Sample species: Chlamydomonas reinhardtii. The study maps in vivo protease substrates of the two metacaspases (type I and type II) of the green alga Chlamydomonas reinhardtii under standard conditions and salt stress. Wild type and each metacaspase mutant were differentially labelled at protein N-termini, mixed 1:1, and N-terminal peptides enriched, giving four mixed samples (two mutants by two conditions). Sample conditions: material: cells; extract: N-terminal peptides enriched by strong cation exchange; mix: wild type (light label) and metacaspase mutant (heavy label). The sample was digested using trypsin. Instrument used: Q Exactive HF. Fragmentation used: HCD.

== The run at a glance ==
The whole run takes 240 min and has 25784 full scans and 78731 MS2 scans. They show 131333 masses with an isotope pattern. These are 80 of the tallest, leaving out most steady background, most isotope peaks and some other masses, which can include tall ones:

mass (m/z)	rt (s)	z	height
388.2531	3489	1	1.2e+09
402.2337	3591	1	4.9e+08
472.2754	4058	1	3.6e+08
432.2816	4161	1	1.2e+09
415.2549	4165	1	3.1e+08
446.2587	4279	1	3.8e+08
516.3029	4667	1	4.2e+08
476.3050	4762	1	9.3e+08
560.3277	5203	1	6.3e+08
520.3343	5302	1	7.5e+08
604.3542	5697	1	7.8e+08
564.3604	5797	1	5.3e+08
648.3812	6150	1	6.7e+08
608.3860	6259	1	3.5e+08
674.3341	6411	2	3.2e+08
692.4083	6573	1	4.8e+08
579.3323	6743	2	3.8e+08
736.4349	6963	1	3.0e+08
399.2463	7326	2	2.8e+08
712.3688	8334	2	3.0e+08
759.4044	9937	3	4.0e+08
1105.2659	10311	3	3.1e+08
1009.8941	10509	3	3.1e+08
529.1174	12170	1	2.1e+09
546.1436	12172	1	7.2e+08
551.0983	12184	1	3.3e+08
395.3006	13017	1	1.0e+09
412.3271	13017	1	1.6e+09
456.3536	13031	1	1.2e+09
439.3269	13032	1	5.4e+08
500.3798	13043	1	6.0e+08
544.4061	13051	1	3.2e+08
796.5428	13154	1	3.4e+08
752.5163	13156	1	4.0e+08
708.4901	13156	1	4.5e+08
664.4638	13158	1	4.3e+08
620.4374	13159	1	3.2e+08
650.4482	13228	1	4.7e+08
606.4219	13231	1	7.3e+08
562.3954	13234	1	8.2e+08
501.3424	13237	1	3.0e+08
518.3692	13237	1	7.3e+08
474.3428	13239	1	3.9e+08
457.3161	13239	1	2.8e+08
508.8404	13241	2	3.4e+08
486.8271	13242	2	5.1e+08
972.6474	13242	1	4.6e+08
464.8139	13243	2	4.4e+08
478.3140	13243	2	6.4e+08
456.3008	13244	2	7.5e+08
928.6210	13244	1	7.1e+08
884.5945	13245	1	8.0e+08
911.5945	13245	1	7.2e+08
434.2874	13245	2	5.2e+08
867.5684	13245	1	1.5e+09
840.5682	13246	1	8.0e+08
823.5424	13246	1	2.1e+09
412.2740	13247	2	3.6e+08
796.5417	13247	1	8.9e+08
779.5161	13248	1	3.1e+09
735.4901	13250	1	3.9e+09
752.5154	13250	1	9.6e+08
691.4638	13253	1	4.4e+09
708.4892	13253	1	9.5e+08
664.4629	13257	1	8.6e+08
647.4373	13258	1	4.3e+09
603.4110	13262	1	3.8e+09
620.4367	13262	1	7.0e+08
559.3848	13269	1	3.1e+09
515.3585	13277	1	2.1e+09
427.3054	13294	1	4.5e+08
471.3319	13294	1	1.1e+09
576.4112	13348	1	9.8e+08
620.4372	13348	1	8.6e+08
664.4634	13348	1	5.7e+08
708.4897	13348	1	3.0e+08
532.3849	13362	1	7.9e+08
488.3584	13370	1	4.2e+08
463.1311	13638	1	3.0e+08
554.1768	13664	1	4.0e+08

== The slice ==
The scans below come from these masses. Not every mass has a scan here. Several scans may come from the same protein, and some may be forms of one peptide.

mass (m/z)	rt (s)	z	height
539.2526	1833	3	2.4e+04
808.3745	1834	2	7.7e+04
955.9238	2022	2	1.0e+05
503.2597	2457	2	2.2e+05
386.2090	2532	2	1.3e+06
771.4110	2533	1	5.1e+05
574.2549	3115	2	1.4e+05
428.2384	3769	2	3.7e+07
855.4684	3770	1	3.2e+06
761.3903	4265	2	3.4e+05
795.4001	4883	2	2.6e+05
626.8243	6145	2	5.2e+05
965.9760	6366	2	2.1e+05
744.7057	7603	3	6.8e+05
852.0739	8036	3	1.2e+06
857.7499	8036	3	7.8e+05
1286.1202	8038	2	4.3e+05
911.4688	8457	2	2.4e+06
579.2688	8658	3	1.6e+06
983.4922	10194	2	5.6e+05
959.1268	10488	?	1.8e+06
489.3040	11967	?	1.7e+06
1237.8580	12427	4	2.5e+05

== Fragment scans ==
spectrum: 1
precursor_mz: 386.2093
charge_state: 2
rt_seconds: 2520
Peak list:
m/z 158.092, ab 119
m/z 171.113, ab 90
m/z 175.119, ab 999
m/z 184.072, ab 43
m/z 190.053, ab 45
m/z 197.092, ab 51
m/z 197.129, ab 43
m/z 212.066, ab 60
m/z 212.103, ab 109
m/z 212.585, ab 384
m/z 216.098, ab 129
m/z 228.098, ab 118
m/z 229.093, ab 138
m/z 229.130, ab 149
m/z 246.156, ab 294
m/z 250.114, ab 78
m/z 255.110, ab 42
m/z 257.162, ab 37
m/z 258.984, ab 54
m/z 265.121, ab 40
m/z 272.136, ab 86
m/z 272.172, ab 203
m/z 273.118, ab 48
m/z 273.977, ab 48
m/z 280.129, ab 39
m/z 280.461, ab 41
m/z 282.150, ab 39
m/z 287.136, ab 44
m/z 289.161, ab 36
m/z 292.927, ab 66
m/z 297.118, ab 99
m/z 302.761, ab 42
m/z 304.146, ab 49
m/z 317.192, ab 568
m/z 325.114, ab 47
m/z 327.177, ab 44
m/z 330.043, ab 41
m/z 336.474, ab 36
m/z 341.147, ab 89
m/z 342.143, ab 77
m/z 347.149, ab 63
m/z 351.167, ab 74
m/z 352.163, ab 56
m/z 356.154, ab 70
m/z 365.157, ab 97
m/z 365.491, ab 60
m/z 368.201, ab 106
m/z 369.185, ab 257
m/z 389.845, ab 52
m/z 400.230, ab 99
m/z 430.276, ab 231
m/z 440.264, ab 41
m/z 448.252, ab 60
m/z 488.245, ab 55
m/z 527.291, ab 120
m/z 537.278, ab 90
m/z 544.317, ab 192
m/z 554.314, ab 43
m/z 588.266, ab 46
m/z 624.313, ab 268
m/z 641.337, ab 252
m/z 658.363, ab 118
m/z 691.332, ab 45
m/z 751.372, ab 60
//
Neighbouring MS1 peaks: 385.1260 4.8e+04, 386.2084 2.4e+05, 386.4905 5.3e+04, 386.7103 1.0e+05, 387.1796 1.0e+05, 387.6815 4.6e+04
Peptide: (+42.01)-ANNLAAR (99%)
Protein: YbaK/aminoacyl-tRNA synthetase-associated domain-containing protein (CHLRE_07g338250v5, A8JCE5)
Annotated peaks:
158.092: y1-NH3
175.119: y1
228.098: b2
229.093: int NN
229.130: y2-NH3
246.156: y2
317.192: y3
325.114: b3-NH3
342.143: b3
430.276: y4
527.291: y5-NH3
544.317: y5
641.337: y6-NH3
658.363: y6

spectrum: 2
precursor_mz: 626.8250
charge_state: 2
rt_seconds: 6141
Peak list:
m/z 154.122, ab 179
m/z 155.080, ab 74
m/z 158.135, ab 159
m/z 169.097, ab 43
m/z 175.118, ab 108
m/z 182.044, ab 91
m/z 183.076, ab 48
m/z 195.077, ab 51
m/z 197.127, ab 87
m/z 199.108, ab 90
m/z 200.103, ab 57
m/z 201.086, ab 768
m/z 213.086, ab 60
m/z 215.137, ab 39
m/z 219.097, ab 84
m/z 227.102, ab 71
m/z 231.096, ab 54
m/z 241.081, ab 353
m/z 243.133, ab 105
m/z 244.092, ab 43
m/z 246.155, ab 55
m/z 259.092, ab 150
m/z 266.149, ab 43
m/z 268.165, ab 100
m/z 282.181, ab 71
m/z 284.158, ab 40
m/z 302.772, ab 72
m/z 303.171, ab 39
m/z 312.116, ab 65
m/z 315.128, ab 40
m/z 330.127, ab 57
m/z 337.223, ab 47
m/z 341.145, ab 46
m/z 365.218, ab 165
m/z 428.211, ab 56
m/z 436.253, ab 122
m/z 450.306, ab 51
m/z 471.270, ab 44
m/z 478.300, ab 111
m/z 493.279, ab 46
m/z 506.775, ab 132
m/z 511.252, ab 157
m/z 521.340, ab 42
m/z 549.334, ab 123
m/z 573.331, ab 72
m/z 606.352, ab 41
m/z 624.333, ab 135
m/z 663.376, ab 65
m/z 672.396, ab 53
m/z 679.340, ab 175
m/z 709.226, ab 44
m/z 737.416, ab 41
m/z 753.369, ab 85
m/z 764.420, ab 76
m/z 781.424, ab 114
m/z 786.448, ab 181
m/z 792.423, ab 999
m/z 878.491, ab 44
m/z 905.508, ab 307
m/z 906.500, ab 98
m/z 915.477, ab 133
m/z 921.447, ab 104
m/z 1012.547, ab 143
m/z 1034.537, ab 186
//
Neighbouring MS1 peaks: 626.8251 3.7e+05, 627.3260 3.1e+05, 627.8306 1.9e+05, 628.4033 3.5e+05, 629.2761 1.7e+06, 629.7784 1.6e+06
Peptide: IPAPVAGGEIEEA (99%)
Protein: Guanylate cyclase domain-containing protein (CHLRE_05g237800v5, A0A2K3DT08)
Annotated peaks:
201.086: y2-H2O
219.097: y2
244.092: int GGE
266.149: int PAP
268.165: int APV
282.181: b3
315.128: int AGGE
330.127: y3-H2O
365.218: int PAPV
436.253: int PAPVA
450.306: a5
478.300: b5
511.252: int PVAGGE
521.340: a6
549.334: b6
606.352: b7
663.376: b8
792.423: b9
905.508: b10
1034.537: b11

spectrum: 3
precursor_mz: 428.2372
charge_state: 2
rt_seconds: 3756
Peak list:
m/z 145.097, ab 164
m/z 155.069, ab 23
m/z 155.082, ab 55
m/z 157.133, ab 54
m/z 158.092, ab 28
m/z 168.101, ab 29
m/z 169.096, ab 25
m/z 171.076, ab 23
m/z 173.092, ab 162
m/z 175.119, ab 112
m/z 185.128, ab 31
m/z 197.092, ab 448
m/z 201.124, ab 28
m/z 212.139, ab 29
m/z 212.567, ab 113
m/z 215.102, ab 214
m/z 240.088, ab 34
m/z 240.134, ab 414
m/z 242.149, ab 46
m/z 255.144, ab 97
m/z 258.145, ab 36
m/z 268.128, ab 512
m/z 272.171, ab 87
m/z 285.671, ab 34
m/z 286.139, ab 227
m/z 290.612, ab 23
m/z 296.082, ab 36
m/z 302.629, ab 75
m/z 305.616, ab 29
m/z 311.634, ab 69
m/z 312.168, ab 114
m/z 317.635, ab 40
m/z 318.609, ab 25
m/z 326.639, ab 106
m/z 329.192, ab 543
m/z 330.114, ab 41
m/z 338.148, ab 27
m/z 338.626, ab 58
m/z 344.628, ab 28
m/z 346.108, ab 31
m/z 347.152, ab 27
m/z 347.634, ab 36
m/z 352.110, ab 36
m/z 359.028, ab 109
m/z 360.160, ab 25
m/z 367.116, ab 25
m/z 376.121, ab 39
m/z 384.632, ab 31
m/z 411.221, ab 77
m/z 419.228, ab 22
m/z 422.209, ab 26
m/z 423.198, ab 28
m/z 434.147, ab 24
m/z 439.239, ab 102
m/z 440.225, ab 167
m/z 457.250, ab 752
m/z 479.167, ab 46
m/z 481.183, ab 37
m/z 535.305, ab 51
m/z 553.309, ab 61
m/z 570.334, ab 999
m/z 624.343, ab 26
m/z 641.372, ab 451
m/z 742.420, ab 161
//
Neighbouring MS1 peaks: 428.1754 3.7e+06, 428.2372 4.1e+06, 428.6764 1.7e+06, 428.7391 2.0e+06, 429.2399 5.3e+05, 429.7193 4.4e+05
Peptide: (+42.01)-ATALQGPR (99%)
Protein: T-complex protein 1 subunit alpha (CHLRE_10g439100v5, A8IIP9)
Annotated peaks:
145.097: int TA-CO
155.082: int GP
157.133: int AL-CO
158.092: y1-NH3
173.092: int TA
175.119: y1
185.128: int AL
197.092: b2-H2O
215.102: b2
242.149: int LQ
255.144: y2-NH3
258.145: a3
268.128: b3-H2O
272.171: y2
285.671: y5 2+
286.139: b3
312.168: y3-NH3
329.192: y3
419.228: p-H2O 2+
439.239: y4-H2O
440.225: y4-NH3
457.250: y4
553.309: y5-NH3
570.334: y5
624.343: y6-NH3
641.372: y6
742.420: y7

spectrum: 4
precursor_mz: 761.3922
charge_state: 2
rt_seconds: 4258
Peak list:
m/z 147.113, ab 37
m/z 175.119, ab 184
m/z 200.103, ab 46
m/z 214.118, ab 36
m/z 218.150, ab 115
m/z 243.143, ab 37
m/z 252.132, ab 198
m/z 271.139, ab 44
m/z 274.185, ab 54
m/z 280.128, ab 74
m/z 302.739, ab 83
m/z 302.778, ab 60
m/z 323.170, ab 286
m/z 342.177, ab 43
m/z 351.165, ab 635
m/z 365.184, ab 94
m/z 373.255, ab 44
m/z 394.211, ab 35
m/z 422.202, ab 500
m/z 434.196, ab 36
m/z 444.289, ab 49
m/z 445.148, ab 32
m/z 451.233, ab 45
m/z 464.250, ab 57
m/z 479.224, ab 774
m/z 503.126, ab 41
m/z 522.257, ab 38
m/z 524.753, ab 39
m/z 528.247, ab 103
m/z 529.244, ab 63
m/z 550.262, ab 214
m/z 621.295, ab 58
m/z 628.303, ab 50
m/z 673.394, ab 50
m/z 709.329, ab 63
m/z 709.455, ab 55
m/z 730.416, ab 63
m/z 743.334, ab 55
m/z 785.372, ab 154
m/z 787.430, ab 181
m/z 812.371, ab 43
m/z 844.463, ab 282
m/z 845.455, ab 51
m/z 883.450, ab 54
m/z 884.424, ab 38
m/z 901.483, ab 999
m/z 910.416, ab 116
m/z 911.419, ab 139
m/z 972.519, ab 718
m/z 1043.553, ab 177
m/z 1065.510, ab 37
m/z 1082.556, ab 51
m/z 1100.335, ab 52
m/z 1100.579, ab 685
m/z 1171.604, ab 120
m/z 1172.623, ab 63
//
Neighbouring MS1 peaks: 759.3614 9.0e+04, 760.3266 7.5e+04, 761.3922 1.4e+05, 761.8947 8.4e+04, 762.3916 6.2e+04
Peptide: (-17.03)-QPAAAGAAGGGGGTAAVVR (99%)
Protein: microtubule-severing ATPase (CHLRE_16g650151v5, A0A2K3CST1)
Annotated peaks:
175.119: y1
200.103: int AAG
214.118: int AAA
252.132: a3
271.139: int AAAG
274.185: y2
280.128: b3
323.170: a4
351.165: b4
373.255: y3
422.202: b5
444.289: y4
479.224: b6
550.262: b7
621.295: b8
673.394: y7
730.416: y8
787.430: y9
844.463: y10
901.483: y11
972.519: y12
1043.553: y13
1082.556: y14-H2O
1100.579: y14
1171.604: y15

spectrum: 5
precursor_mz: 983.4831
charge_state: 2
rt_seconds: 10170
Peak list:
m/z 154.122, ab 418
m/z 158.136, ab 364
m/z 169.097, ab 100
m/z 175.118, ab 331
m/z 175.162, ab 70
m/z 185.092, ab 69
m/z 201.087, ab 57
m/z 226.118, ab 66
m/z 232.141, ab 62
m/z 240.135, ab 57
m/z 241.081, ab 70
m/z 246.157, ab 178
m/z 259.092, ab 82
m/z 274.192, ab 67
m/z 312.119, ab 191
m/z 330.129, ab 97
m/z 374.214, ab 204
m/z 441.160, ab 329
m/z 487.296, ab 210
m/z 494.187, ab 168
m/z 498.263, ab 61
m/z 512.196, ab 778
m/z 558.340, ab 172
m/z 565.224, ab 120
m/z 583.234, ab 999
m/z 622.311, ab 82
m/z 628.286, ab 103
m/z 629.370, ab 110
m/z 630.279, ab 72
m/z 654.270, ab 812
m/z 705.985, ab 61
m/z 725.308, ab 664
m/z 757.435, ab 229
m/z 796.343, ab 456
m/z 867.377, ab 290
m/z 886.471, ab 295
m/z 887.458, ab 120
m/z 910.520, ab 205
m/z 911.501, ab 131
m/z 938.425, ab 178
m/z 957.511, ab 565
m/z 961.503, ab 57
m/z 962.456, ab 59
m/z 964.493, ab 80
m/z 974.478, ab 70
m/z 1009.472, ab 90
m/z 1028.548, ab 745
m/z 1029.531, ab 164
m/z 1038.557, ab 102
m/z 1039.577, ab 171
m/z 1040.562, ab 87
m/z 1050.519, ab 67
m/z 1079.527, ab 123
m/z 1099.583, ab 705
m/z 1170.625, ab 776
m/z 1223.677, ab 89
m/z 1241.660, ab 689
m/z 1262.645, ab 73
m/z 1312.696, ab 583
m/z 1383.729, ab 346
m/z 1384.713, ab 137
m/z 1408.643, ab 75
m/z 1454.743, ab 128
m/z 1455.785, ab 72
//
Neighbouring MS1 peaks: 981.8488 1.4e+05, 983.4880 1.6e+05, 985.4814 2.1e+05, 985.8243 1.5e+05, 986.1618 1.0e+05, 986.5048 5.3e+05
Peptide: (-17.03)-QAEEAAAAAAAAAEQAALQAR (99%)
Protein: UBX domain-containing protein (CHLRE_03g179100v5, A0A2K3DXL7)
Annotated peaks:
175.118: y1
201.087: int AE
241.081: int EE-H2O
246.157: y2
259.092: int EE
312.119: b3
330.129: int AEE
374.214: y3
441.160: b4
487.296: y4
494.187: b5-H2O
512.196: b5
558.340: y5
565.224: b6-H2O
583.234: b6
629.370: y6
654.270: b7
725.308: b8
757.435: y7
796.343: b9
867.377: b10
886.471: y8
938.425: b11
957.511: y9
974.478: p-H2O 2+
1009.472: b12
1028.548: y10
1099.583: y11
1170.625: y12
1241.660: y13
1312.696: y14
1383.729: y15
1408.643: b16

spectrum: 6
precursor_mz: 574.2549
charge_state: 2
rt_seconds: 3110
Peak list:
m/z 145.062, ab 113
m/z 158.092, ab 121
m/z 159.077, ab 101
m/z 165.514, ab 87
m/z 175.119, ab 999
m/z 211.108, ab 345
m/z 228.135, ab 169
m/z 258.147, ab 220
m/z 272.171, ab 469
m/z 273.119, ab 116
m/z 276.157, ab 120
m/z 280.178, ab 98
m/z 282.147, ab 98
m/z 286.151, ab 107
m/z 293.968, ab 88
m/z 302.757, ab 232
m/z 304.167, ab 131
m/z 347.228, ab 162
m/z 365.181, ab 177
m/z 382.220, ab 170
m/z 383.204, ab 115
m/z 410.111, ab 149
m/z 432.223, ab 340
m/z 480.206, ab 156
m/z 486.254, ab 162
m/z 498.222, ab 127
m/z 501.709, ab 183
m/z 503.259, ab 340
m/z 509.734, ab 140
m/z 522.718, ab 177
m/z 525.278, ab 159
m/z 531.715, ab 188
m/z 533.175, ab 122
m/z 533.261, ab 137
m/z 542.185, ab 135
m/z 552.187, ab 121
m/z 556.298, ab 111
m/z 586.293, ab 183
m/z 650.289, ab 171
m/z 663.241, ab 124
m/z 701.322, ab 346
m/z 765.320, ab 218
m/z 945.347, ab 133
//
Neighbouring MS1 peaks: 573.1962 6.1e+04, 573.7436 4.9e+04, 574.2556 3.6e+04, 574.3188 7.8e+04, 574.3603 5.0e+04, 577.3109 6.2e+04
Peptide: (-17.03)-QGLTDM(+15.99)AGAER (99%)
Protein: PHD-type domain-containing protein (CHLRE_05g247000v5, A0A2K3DS27)
Annotated peaks:
158.092: y1-NH3
175.119: y1
282.147: b3
286.151: y2-H2O
304.167: y2
365.181: b4-H2O
432.223: y4
480.206: b5-H2O
498.222: b5
503.259: y5
509.734: y10-H2O 2+
586.293: y6-CH4SO
650.289: y6
701.322: y7-CH4SO
765.320: y7

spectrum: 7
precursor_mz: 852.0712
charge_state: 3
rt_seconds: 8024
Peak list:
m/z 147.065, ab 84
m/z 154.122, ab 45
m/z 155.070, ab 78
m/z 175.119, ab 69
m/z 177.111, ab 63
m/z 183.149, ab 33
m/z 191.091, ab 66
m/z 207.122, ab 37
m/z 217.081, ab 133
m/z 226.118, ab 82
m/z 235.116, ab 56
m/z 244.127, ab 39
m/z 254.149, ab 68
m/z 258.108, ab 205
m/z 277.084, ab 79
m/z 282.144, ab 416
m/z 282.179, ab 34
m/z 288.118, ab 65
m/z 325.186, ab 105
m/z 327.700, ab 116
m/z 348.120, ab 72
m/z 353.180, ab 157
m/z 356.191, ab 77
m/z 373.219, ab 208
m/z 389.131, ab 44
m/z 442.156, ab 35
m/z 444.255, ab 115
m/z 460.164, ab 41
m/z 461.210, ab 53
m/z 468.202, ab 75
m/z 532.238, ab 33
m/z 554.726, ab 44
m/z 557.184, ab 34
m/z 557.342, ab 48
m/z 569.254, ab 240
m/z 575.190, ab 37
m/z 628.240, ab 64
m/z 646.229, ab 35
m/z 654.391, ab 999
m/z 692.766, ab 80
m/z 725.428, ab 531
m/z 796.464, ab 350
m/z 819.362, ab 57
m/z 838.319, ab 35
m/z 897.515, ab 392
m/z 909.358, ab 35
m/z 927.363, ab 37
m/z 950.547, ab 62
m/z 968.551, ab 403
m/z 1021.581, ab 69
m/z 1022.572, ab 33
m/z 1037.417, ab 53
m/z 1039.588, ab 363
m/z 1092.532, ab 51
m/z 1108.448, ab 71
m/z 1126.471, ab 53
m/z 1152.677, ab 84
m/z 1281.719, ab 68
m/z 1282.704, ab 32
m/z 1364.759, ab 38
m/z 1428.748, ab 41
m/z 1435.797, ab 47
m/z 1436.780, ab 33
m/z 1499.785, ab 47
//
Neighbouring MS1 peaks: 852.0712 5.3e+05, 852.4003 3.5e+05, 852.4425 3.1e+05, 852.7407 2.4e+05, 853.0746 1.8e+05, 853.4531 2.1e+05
Peptide: (-17.03)-QVAADTGDDAQAM(+15.99)ELAATAAPLAPTR (99%)
Protein: SAP domain-containing protein (CHLRE_15g635650v5, A0A0M5MUP5)
Annotated peaks:
175.119: y1
217.081: int DT
226.118: int AAT-H2O
244.127: int AAT
254.149: a3
258.108: int AAD
277.084: int M(+15.99)E
282.144: b3
282.179: int APL
288.118: int ADT
325.186: a4
327.700: y6 2+
348.120: int AM(+15.99)E
353.180: b4
356.191: y3-NH3
373.219: y3
389.131: int DTGD
444.255: y4
557.342: y5
569.254: b6
654.391: y6
725.428: y7
796.464: y8
838.319: b9-H2O
897.515: y9
909.358: b10-H2O
927.363: b10
950.547: y10-H2O
968.551: y10
1021.581: y11-H2O
1037.417: b11-H2O
1039.588: y11
1108.448: b12-H2O
1126.471: b12
1152.677: y12
1281.719: y13
1428.748: y14
1499.785: y15

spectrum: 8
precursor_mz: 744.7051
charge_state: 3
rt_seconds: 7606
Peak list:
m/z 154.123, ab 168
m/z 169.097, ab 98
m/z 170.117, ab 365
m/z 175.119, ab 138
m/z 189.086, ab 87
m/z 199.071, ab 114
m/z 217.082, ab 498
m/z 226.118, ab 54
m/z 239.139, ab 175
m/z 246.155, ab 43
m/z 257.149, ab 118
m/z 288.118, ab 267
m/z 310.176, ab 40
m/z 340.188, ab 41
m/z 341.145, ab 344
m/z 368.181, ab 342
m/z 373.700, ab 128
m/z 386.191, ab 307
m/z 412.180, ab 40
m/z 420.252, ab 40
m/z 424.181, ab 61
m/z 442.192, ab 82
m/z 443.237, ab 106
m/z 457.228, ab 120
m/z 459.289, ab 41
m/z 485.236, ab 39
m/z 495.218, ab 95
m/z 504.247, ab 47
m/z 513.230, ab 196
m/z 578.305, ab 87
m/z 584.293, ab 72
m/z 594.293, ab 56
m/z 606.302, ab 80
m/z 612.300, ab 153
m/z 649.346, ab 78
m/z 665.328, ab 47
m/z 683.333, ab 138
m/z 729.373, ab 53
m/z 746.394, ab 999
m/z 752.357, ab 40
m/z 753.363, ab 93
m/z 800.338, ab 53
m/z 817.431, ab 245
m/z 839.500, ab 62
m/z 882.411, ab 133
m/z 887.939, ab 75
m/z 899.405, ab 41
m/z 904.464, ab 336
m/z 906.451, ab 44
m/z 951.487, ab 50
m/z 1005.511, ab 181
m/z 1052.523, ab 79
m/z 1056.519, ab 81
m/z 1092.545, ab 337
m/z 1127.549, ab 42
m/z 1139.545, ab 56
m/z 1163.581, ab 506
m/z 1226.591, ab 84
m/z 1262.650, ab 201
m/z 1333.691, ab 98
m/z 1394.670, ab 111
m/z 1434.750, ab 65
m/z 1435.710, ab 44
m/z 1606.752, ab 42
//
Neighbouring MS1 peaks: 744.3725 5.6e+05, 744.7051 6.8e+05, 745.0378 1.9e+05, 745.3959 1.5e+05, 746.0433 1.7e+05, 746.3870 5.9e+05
Peptide: AVSEAPAGDTAVASTSAPAGQAFR (98%)
Protein: Uncharacterized protein (CHLRE_02g111800v5, A0A2K3E312)
Annotated peaks:
169.097: int AP
175.119: y1
189.086: int ST
199.071: int SE-H2O
217.082: int SE
226.118: int PAG
288.118: int SEA
341.145: int PAGD
373.700: y7 2+
442.192: int PAGDT
513.230: int PAGDTA
578.305: y5
649.346: y6
665.328: b8-H2O
683.333: b8
729.373: y7-NH3
746.394: y7
817.431: y8
887.939: y19 2+
899.405: b10
904.464: y9
1005.511: y10
1092.545: y11
1163.581: y12
1262.650: y13
1333.691: y14

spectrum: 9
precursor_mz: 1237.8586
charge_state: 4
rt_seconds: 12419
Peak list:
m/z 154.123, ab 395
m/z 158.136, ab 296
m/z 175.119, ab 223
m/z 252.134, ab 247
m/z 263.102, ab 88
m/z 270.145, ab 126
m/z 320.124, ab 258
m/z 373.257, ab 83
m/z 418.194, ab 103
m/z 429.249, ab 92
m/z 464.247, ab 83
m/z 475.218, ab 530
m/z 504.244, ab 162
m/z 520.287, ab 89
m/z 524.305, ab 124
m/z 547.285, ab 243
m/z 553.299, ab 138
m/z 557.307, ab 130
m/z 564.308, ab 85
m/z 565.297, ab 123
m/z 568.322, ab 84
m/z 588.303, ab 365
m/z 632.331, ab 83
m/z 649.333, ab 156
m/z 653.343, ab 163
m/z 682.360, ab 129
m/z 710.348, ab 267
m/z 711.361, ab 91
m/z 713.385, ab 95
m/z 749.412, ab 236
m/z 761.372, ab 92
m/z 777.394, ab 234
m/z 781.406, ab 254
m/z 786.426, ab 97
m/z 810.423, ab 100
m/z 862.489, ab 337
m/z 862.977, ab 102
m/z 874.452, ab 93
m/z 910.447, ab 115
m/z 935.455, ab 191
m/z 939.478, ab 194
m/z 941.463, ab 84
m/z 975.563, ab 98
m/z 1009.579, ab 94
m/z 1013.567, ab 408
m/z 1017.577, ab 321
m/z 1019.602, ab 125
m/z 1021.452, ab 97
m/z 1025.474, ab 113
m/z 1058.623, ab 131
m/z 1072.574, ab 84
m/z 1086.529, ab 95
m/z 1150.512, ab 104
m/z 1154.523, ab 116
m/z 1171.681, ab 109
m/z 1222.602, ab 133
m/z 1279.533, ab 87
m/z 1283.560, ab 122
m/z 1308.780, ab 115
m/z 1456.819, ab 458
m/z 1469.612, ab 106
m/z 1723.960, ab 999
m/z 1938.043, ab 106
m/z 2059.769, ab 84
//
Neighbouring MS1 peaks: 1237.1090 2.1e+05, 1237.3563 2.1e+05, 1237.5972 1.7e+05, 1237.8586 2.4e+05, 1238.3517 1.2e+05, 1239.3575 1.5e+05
Peptide: unassigned

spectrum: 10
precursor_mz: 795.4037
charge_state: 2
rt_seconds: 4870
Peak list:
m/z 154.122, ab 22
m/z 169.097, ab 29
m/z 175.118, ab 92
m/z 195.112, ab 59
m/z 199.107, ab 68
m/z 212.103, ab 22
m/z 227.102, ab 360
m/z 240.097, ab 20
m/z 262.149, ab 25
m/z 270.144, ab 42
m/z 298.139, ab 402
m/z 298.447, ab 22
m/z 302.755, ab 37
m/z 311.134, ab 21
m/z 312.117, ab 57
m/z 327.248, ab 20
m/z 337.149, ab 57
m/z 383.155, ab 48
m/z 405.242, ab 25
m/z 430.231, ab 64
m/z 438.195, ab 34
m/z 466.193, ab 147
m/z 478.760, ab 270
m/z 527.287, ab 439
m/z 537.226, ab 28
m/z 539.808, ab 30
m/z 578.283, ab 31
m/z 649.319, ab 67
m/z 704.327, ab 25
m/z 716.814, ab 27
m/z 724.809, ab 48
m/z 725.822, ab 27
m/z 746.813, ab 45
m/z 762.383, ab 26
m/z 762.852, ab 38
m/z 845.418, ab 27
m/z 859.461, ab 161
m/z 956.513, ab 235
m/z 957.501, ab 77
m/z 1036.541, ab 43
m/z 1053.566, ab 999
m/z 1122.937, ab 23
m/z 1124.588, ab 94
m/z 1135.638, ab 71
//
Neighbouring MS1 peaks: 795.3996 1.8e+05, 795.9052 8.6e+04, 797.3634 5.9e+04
Peptide: (-17.03)-QQPEAPPPIASSSAAR (99%)
Protein: Rhodanese domain-containing protein (CHLRE_01g003550v5, A0A2K3E4W2)
Annotated peaks:
169.097: int AP
175.118: y1
195.112: int PP
199.107: int PE-CO
212.103: a2
227.102: int PE
240.097: b2
298.139: int PEA
337.149: b3
430.231: y9 2+
438.195: a4
466.193: b4
478.760: y10 2+
527.287: y11 2+
537.226: b5
578.283: y6
649.319: y7
859.461: y9
956.513: y10
1036.541: y11-NH3
1053.566: y11
1124.588: y12

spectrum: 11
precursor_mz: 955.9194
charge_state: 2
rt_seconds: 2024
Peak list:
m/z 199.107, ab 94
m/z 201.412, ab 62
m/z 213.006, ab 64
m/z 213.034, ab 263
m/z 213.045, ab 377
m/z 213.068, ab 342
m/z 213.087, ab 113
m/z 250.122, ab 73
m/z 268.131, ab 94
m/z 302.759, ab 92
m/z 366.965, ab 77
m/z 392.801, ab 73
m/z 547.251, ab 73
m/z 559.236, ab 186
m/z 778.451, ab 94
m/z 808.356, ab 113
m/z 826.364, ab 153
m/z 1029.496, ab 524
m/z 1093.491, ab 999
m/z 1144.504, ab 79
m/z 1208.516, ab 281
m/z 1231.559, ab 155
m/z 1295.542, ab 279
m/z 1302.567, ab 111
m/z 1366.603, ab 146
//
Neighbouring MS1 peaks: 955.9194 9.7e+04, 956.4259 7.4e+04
Peptide: ATSPTSASDPSTSSTNM(+15.99)PR (90%)
Protein: Phytanoyl-CoA dioxygenase (CHLRE_07g320900v5, A0A2K3DJ17)
Annotated peaks:
199.107: int PT
213.087: int DP
547.251: y10 2+
559.236: int PTSASD
808.356: y7
826.364: y16 2+
1029.496: y10-CH4SO
1093.491: y10
1208.516: y11
1231.559: y12-CH4SO
1295.542: y12
1366.603: y13

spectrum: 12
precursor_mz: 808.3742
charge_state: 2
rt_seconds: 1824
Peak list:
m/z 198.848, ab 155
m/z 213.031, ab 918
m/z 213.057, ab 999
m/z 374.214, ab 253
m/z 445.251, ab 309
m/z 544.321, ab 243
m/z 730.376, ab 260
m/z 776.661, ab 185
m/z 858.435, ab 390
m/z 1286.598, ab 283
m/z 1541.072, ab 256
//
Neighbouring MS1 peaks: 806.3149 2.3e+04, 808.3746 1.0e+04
Peptide: GGSQGDQQQADVAGAAR (90%)
Protein: Uncharacterized protein (CHLRE_02g111800v5, A0A2K3E312)
Annotated peaks:
374.214: y4
445.251: y5
544.321: y6
730.376: y8
858.435: y9
1286.598: y13

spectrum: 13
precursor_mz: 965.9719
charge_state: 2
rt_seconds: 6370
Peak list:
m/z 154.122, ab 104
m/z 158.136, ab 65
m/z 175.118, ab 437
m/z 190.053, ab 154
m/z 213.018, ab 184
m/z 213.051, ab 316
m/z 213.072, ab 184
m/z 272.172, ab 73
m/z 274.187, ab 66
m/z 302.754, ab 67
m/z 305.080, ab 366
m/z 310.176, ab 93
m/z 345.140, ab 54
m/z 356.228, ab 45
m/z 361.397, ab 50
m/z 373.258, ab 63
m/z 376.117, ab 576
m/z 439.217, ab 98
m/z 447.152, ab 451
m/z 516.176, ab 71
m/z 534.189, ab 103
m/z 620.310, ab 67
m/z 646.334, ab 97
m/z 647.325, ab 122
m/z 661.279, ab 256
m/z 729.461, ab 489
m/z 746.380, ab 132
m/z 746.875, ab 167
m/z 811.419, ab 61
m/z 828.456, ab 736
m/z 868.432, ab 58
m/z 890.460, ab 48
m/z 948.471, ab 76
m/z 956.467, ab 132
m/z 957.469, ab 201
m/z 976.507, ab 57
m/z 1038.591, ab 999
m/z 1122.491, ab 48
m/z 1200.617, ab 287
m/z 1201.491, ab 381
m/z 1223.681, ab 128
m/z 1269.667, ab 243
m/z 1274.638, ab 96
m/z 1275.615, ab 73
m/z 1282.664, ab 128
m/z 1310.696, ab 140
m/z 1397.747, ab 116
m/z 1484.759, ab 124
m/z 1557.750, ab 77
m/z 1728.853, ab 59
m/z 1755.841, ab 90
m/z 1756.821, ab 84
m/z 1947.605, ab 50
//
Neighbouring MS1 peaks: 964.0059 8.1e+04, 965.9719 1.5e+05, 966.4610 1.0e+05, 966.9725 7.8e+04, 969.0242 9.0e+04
Peptide: (+42.01)-M(+15.99)DAASSSGQPLPGGTLEVR (90%)
Protein: Uncharacterized protein (CHLRE_06g299850v5, A0A2K3DQV2)
Annotated peaks:
175.118: y1
190.053: b1
274.187: y2
305.080: b2
345.140: int DAAS
376.117: b3
447.152: b4
516.176: b5-H2O
534.189: b5
811.419: y8-NH3
828.456: y8
1038.591: y10
1223.681: y12
1310.696: y13
1397.747: y14
1484.759: y15
1756.821: b18

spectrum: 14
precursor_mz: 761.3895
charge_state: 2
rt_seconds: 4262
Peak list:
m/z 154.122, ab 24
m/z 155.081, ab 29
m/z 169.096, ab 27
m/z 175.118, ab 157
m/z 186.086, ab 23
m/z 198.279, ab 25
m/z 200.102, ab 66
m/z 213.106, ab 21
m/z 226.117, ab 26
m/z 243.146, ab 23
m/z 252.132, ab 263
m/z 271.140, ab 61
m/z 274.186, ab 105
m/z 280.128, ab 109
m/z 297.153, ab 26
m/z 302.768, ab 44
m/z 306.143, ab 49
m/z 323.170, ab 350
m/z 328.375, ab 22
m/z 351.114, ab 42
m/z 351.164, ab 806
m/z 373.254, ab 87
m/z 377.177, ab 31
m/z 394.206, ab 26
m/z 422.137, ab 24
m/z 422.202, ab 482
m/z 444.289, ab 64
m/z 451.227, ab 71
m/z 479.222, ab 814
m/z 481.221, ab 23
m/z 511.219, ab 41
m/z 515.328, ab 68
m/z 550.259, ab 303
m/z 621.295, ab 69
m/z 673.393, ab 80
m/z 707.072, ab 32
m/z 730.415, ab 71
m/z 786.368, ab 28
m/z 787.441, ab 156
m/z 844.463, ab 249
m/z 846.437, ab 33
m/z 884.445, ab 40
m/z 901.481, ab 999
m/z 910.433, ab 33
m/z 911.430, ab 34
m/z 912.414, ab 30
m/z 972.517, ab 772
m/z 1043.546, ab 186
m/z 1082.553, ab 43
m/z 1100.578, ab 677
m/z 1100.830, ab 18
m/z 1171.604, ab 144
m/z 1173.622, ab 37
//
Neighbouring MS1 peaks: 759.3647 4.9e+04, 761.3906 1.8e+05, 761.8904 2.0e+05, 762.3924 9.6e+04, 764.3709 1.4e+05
Same precursor as scan 4 and at about the same time. Recurring here: that scan's y8, y9, y10, y11, y12, y13, y14 and y15.
Peptide: (-17.03)-QPAAAGAAGGGGGTAAVVR (99%)
Protein: microtubule-severing ATPase (CHLRE_16g650151v5, A0A2K3CST1)
Annotated peaks:
169.096: int PA
175.118: y1
186.086: int AGG
200.102: int AAG
252.132: a3
271.140: int AAAG
274.186: y2
280.128: b3
323.170: a4
351.164: b4
373.254: y3
394.206: a5
422.202: b5
444.289: y4
451.227: a6
479.222: b6
515.328: y5
550.259: b7
621.295: b8
673.393: y7
730.415: y8
787.441: y9
844.463: y10
884.445: y11-NH3
901.481: y11
972.517: y12
1043.546: y13
1082.553: y14-H2O
1100.578: y14
1171.604: y15

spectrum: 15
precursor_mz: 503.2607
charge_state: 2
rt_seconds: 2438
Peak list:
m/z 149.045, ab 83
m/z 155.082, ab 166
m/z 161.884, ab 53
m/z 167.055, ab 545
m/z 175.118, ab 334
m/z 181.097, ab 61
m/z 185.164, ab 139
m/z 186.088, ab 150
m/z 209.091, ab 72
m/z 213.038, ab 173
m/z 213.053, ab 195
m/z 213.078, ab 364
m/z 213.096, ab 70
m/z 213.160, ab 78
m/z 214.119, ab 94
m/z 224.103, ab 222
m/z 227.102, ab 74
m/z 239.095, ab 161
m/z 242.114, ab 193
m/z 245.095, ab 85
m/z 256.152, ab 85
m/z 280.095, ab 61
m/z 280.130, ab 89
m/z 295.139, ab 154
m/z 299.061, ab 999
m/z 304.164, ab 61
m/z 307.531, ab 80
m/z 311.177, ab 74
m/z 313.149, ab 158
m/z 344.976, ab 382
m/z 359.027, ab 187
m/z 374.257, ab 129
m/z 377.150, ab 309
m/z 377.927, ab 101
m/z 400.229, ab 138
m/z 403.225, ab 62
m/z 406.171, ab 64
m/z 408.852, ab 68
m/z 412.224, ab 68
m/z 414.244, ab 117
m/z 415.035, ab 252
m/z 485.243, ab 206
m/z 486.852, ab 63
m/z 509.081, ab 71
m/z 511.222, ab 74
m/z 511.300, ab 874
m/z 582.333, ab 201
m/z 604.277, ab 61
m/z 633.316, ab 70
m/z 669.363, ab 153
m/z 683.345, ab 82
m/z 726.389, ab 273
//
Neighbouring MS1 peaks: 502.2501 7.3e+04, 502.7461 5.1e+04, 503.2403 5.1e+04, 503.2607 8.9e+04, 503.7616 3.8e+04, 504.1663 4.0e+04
Peptide: (-17.03)-QAPGSAPPAAR (95%)
Protein: Bromo domain-containing protein (CHLRE_17g711100v5, A0A2K3CPN3)
Annotated peaks:
155.082: a2
175.118: y1
224.103: int PGS-H2O
242.114: int PGS
256.152: y5 2+
280.130: b3
313.149: int APGS
403.225: y9-H2O 2+
406.171: b5-H2O
412.224: y9 2+
414.244: y4
511.300: y5
582.333: y6
669.363: y7
726.389: y8

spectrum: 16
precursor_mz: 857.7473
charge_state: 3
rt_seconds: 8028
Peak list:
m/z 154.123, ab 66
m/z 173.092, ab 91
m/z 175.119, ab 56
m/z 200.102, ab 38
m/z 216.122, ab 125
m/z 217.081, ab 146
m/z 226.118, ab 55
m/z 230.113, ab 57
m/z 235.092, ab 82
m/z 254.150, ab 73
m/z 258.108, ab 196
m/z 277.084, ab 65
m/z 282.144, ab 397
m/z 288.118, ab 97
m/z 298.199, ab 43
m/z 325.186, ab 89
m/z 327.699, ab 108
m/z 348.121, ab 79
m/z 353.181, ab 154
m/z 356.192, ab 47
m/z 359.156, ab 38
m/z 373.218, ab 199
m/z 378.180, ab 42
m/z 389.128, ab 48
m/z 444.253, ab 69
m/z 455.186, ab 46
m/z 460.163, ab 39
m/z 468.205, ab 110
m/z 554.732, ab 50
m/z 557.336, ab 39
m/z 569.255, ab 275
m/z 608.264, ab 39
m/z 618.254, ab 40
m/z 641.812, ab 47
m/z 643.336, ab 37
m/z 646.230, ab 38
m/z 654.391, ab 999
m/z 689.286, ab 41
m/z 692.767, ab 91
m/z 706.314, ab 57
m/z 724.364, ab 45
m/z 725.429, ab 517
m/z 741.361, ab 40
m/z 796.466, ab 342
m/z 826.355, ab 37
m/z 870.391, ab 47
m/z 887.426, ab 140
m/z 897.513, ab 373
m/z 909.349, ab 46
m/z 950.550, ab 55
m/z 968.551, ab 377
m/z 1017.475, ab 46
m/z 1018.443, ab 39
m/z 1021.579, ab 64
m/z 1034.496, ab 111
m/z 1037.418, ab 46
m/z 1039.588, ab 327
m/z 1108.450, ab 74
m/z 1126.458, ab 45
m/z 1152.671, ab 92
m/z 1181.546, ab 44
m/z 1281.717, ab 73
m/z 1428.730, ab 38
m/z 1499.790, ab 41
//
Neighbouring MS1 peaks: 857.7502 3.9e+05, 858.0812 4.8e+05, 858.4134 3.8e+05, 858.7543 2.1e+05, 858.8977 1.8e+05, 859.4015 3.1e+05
Relative to scan 7, this peptide measures about 17.03 Da heavier. Shared peaks include scan 7's y7, y8, y9, y10, y11, y12, y13 and y15.
Peptide: QVAADTGDDAQAM(+15.99)ELAATAAPLAPTR (99%)
Protein: SAP domain-containing protein (CHLRE_15g635650v5, A0A0M5MUP5)
Annotated peaks:
173.092: int AT
175.119: y1
200.102: int AQ
217.081: int DT
258.108: int AAD
277.084: int M(+15.99)E
282.144: b3-NH3
288.118: int ADT
327.699: y6 2+
348.121: int AM(+15.99)E
353.181: b4-NH3
356.192: y3-NH3
359.156: int AADT
373.218: y3
389.128: int DTGD
444.253: y4
468.205: b5-NH3
557.336: y5
569.255: b6-NH3
654.391: y6
725.429: y7
796.466: y8
897.513: y9
968.551: y10
1021.579: y11-H2O
1039.588: y11
1126.458: b12-NH3
1152.671: y12
1281.717: y13
1499.790: y15

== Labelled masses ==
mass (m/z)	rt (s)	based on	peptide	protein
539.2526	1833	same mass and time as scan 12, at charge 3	GGSQGDQQQADVAGAAR	Uncharacterized protein (A0A2K3E312)
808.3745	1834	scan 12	GGSQGDQQQADVAGAAR	Uncharacterized protein (A0A2K3E312)
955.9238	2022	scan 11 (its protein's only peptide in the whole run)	ATSPTSASDPSTSSTNM(+15.99)PR	Phytanoyl-CoA dioxygenase (A0A2K3DJ17) (rests on one peptide)
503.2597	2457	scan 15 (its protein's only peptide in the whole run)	(-17.03)-QAPGSAPPAAR	Bromo domain-containing protein (A0A2K3CPN3) (rests on one peptide)
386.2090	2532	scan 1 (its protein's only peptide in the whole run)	(+42.01)-ANNLAAR	YbaK/aminoacyl-tRNA synthetase-associated domain-containing protein (A8JCE5) (rests on one peptide)
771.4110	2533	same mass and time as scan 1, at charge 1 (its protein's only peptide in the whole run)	(+42.01)-ANNLAAR	YbaK/aminoacyl-tRNA synthetase-associated domain-containing protein (A8JCE5) (rests on one peptide)
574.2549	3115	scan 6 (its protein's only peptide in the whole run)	(-17.03)-QGLTDM(+15.99)AGAER	PHD-type domain-containing protein (A0A2K3DS27) (rests on one peptide)
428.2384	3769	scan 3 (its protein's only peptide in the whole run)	(+42.01)-ATALQGPR	T-complex protein 1 subunit alpha (A8IIP9) (rests on one peptide)
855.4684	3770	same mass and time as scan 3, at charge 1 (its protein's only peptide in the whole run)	(+42.01)-ATALQGPR	T-complex protein 1 subunit alpha (A8IIP9) (rests on one peptide)
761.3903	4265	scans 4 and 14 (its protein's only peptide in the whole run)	(-17.03)-QPAAAGAAGGGGGTAAVVR	microtubule-severing ATPase (A0A2K3CST1) (rests on one peptide)
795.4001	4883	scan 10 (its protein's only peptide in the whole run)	(-17.03)-QQPEAPPPIASSSAAR	Rhodanese domain-containing protein (A0A2K3E4W2) (rests on one peptide)
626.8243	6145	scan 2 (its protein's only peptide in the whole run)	IPAPVAGGEIEEA	Guanylate cyclase domain-containing protein (A0A2K3DT08) (rests on one peptide)
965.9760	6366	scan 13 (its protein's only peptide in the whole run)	(+42.01)-M(+15.99)DAASSSGQPLPGGTLEVR	Uncharacterized protein (A0A2K3DQV2) (rests on one peptide)
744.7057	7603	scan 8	AVSEAPAGDTAVASTSAPAGQAFR	Uncharacterized protein (A0A2K3E312)
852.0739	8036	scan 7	(-17.03)-QVAADTGDDAQAM(+15.99)ELAATAAPLAPTR	SAP domain-containing protein (A0A0M5MUP5)
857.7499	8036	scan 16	QVAADTGDDAQAM(+15.99)ELAATAAPLAPTR	SAP domain-containing protein (A0A0M5MUP5)
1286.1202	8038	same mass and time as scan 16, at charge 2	QVAADTGDDAQAM(+15.99)ELAATAAPLAPTR	SAP domain-containing protein (A0A0M5MUP5)
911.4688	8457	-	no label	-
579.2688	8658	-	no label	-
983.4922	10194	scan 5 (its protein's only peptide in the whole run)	(-17.03)-QAEEAAAAAAAAAEQAALQAR	UBX domain-containing protein (A0A2K3DXL7) (rests on one peptide)
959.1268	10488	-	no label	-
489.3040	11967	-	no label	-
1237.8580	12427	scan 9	no label	-

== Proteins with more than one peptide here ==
- Scans 8 and 12: 2 peptides of Uncharacterized protein (CHLRE_02g111800v5, A0A2K3E312). These scans cover residues 27-50 and 70-86 of its 438 residues.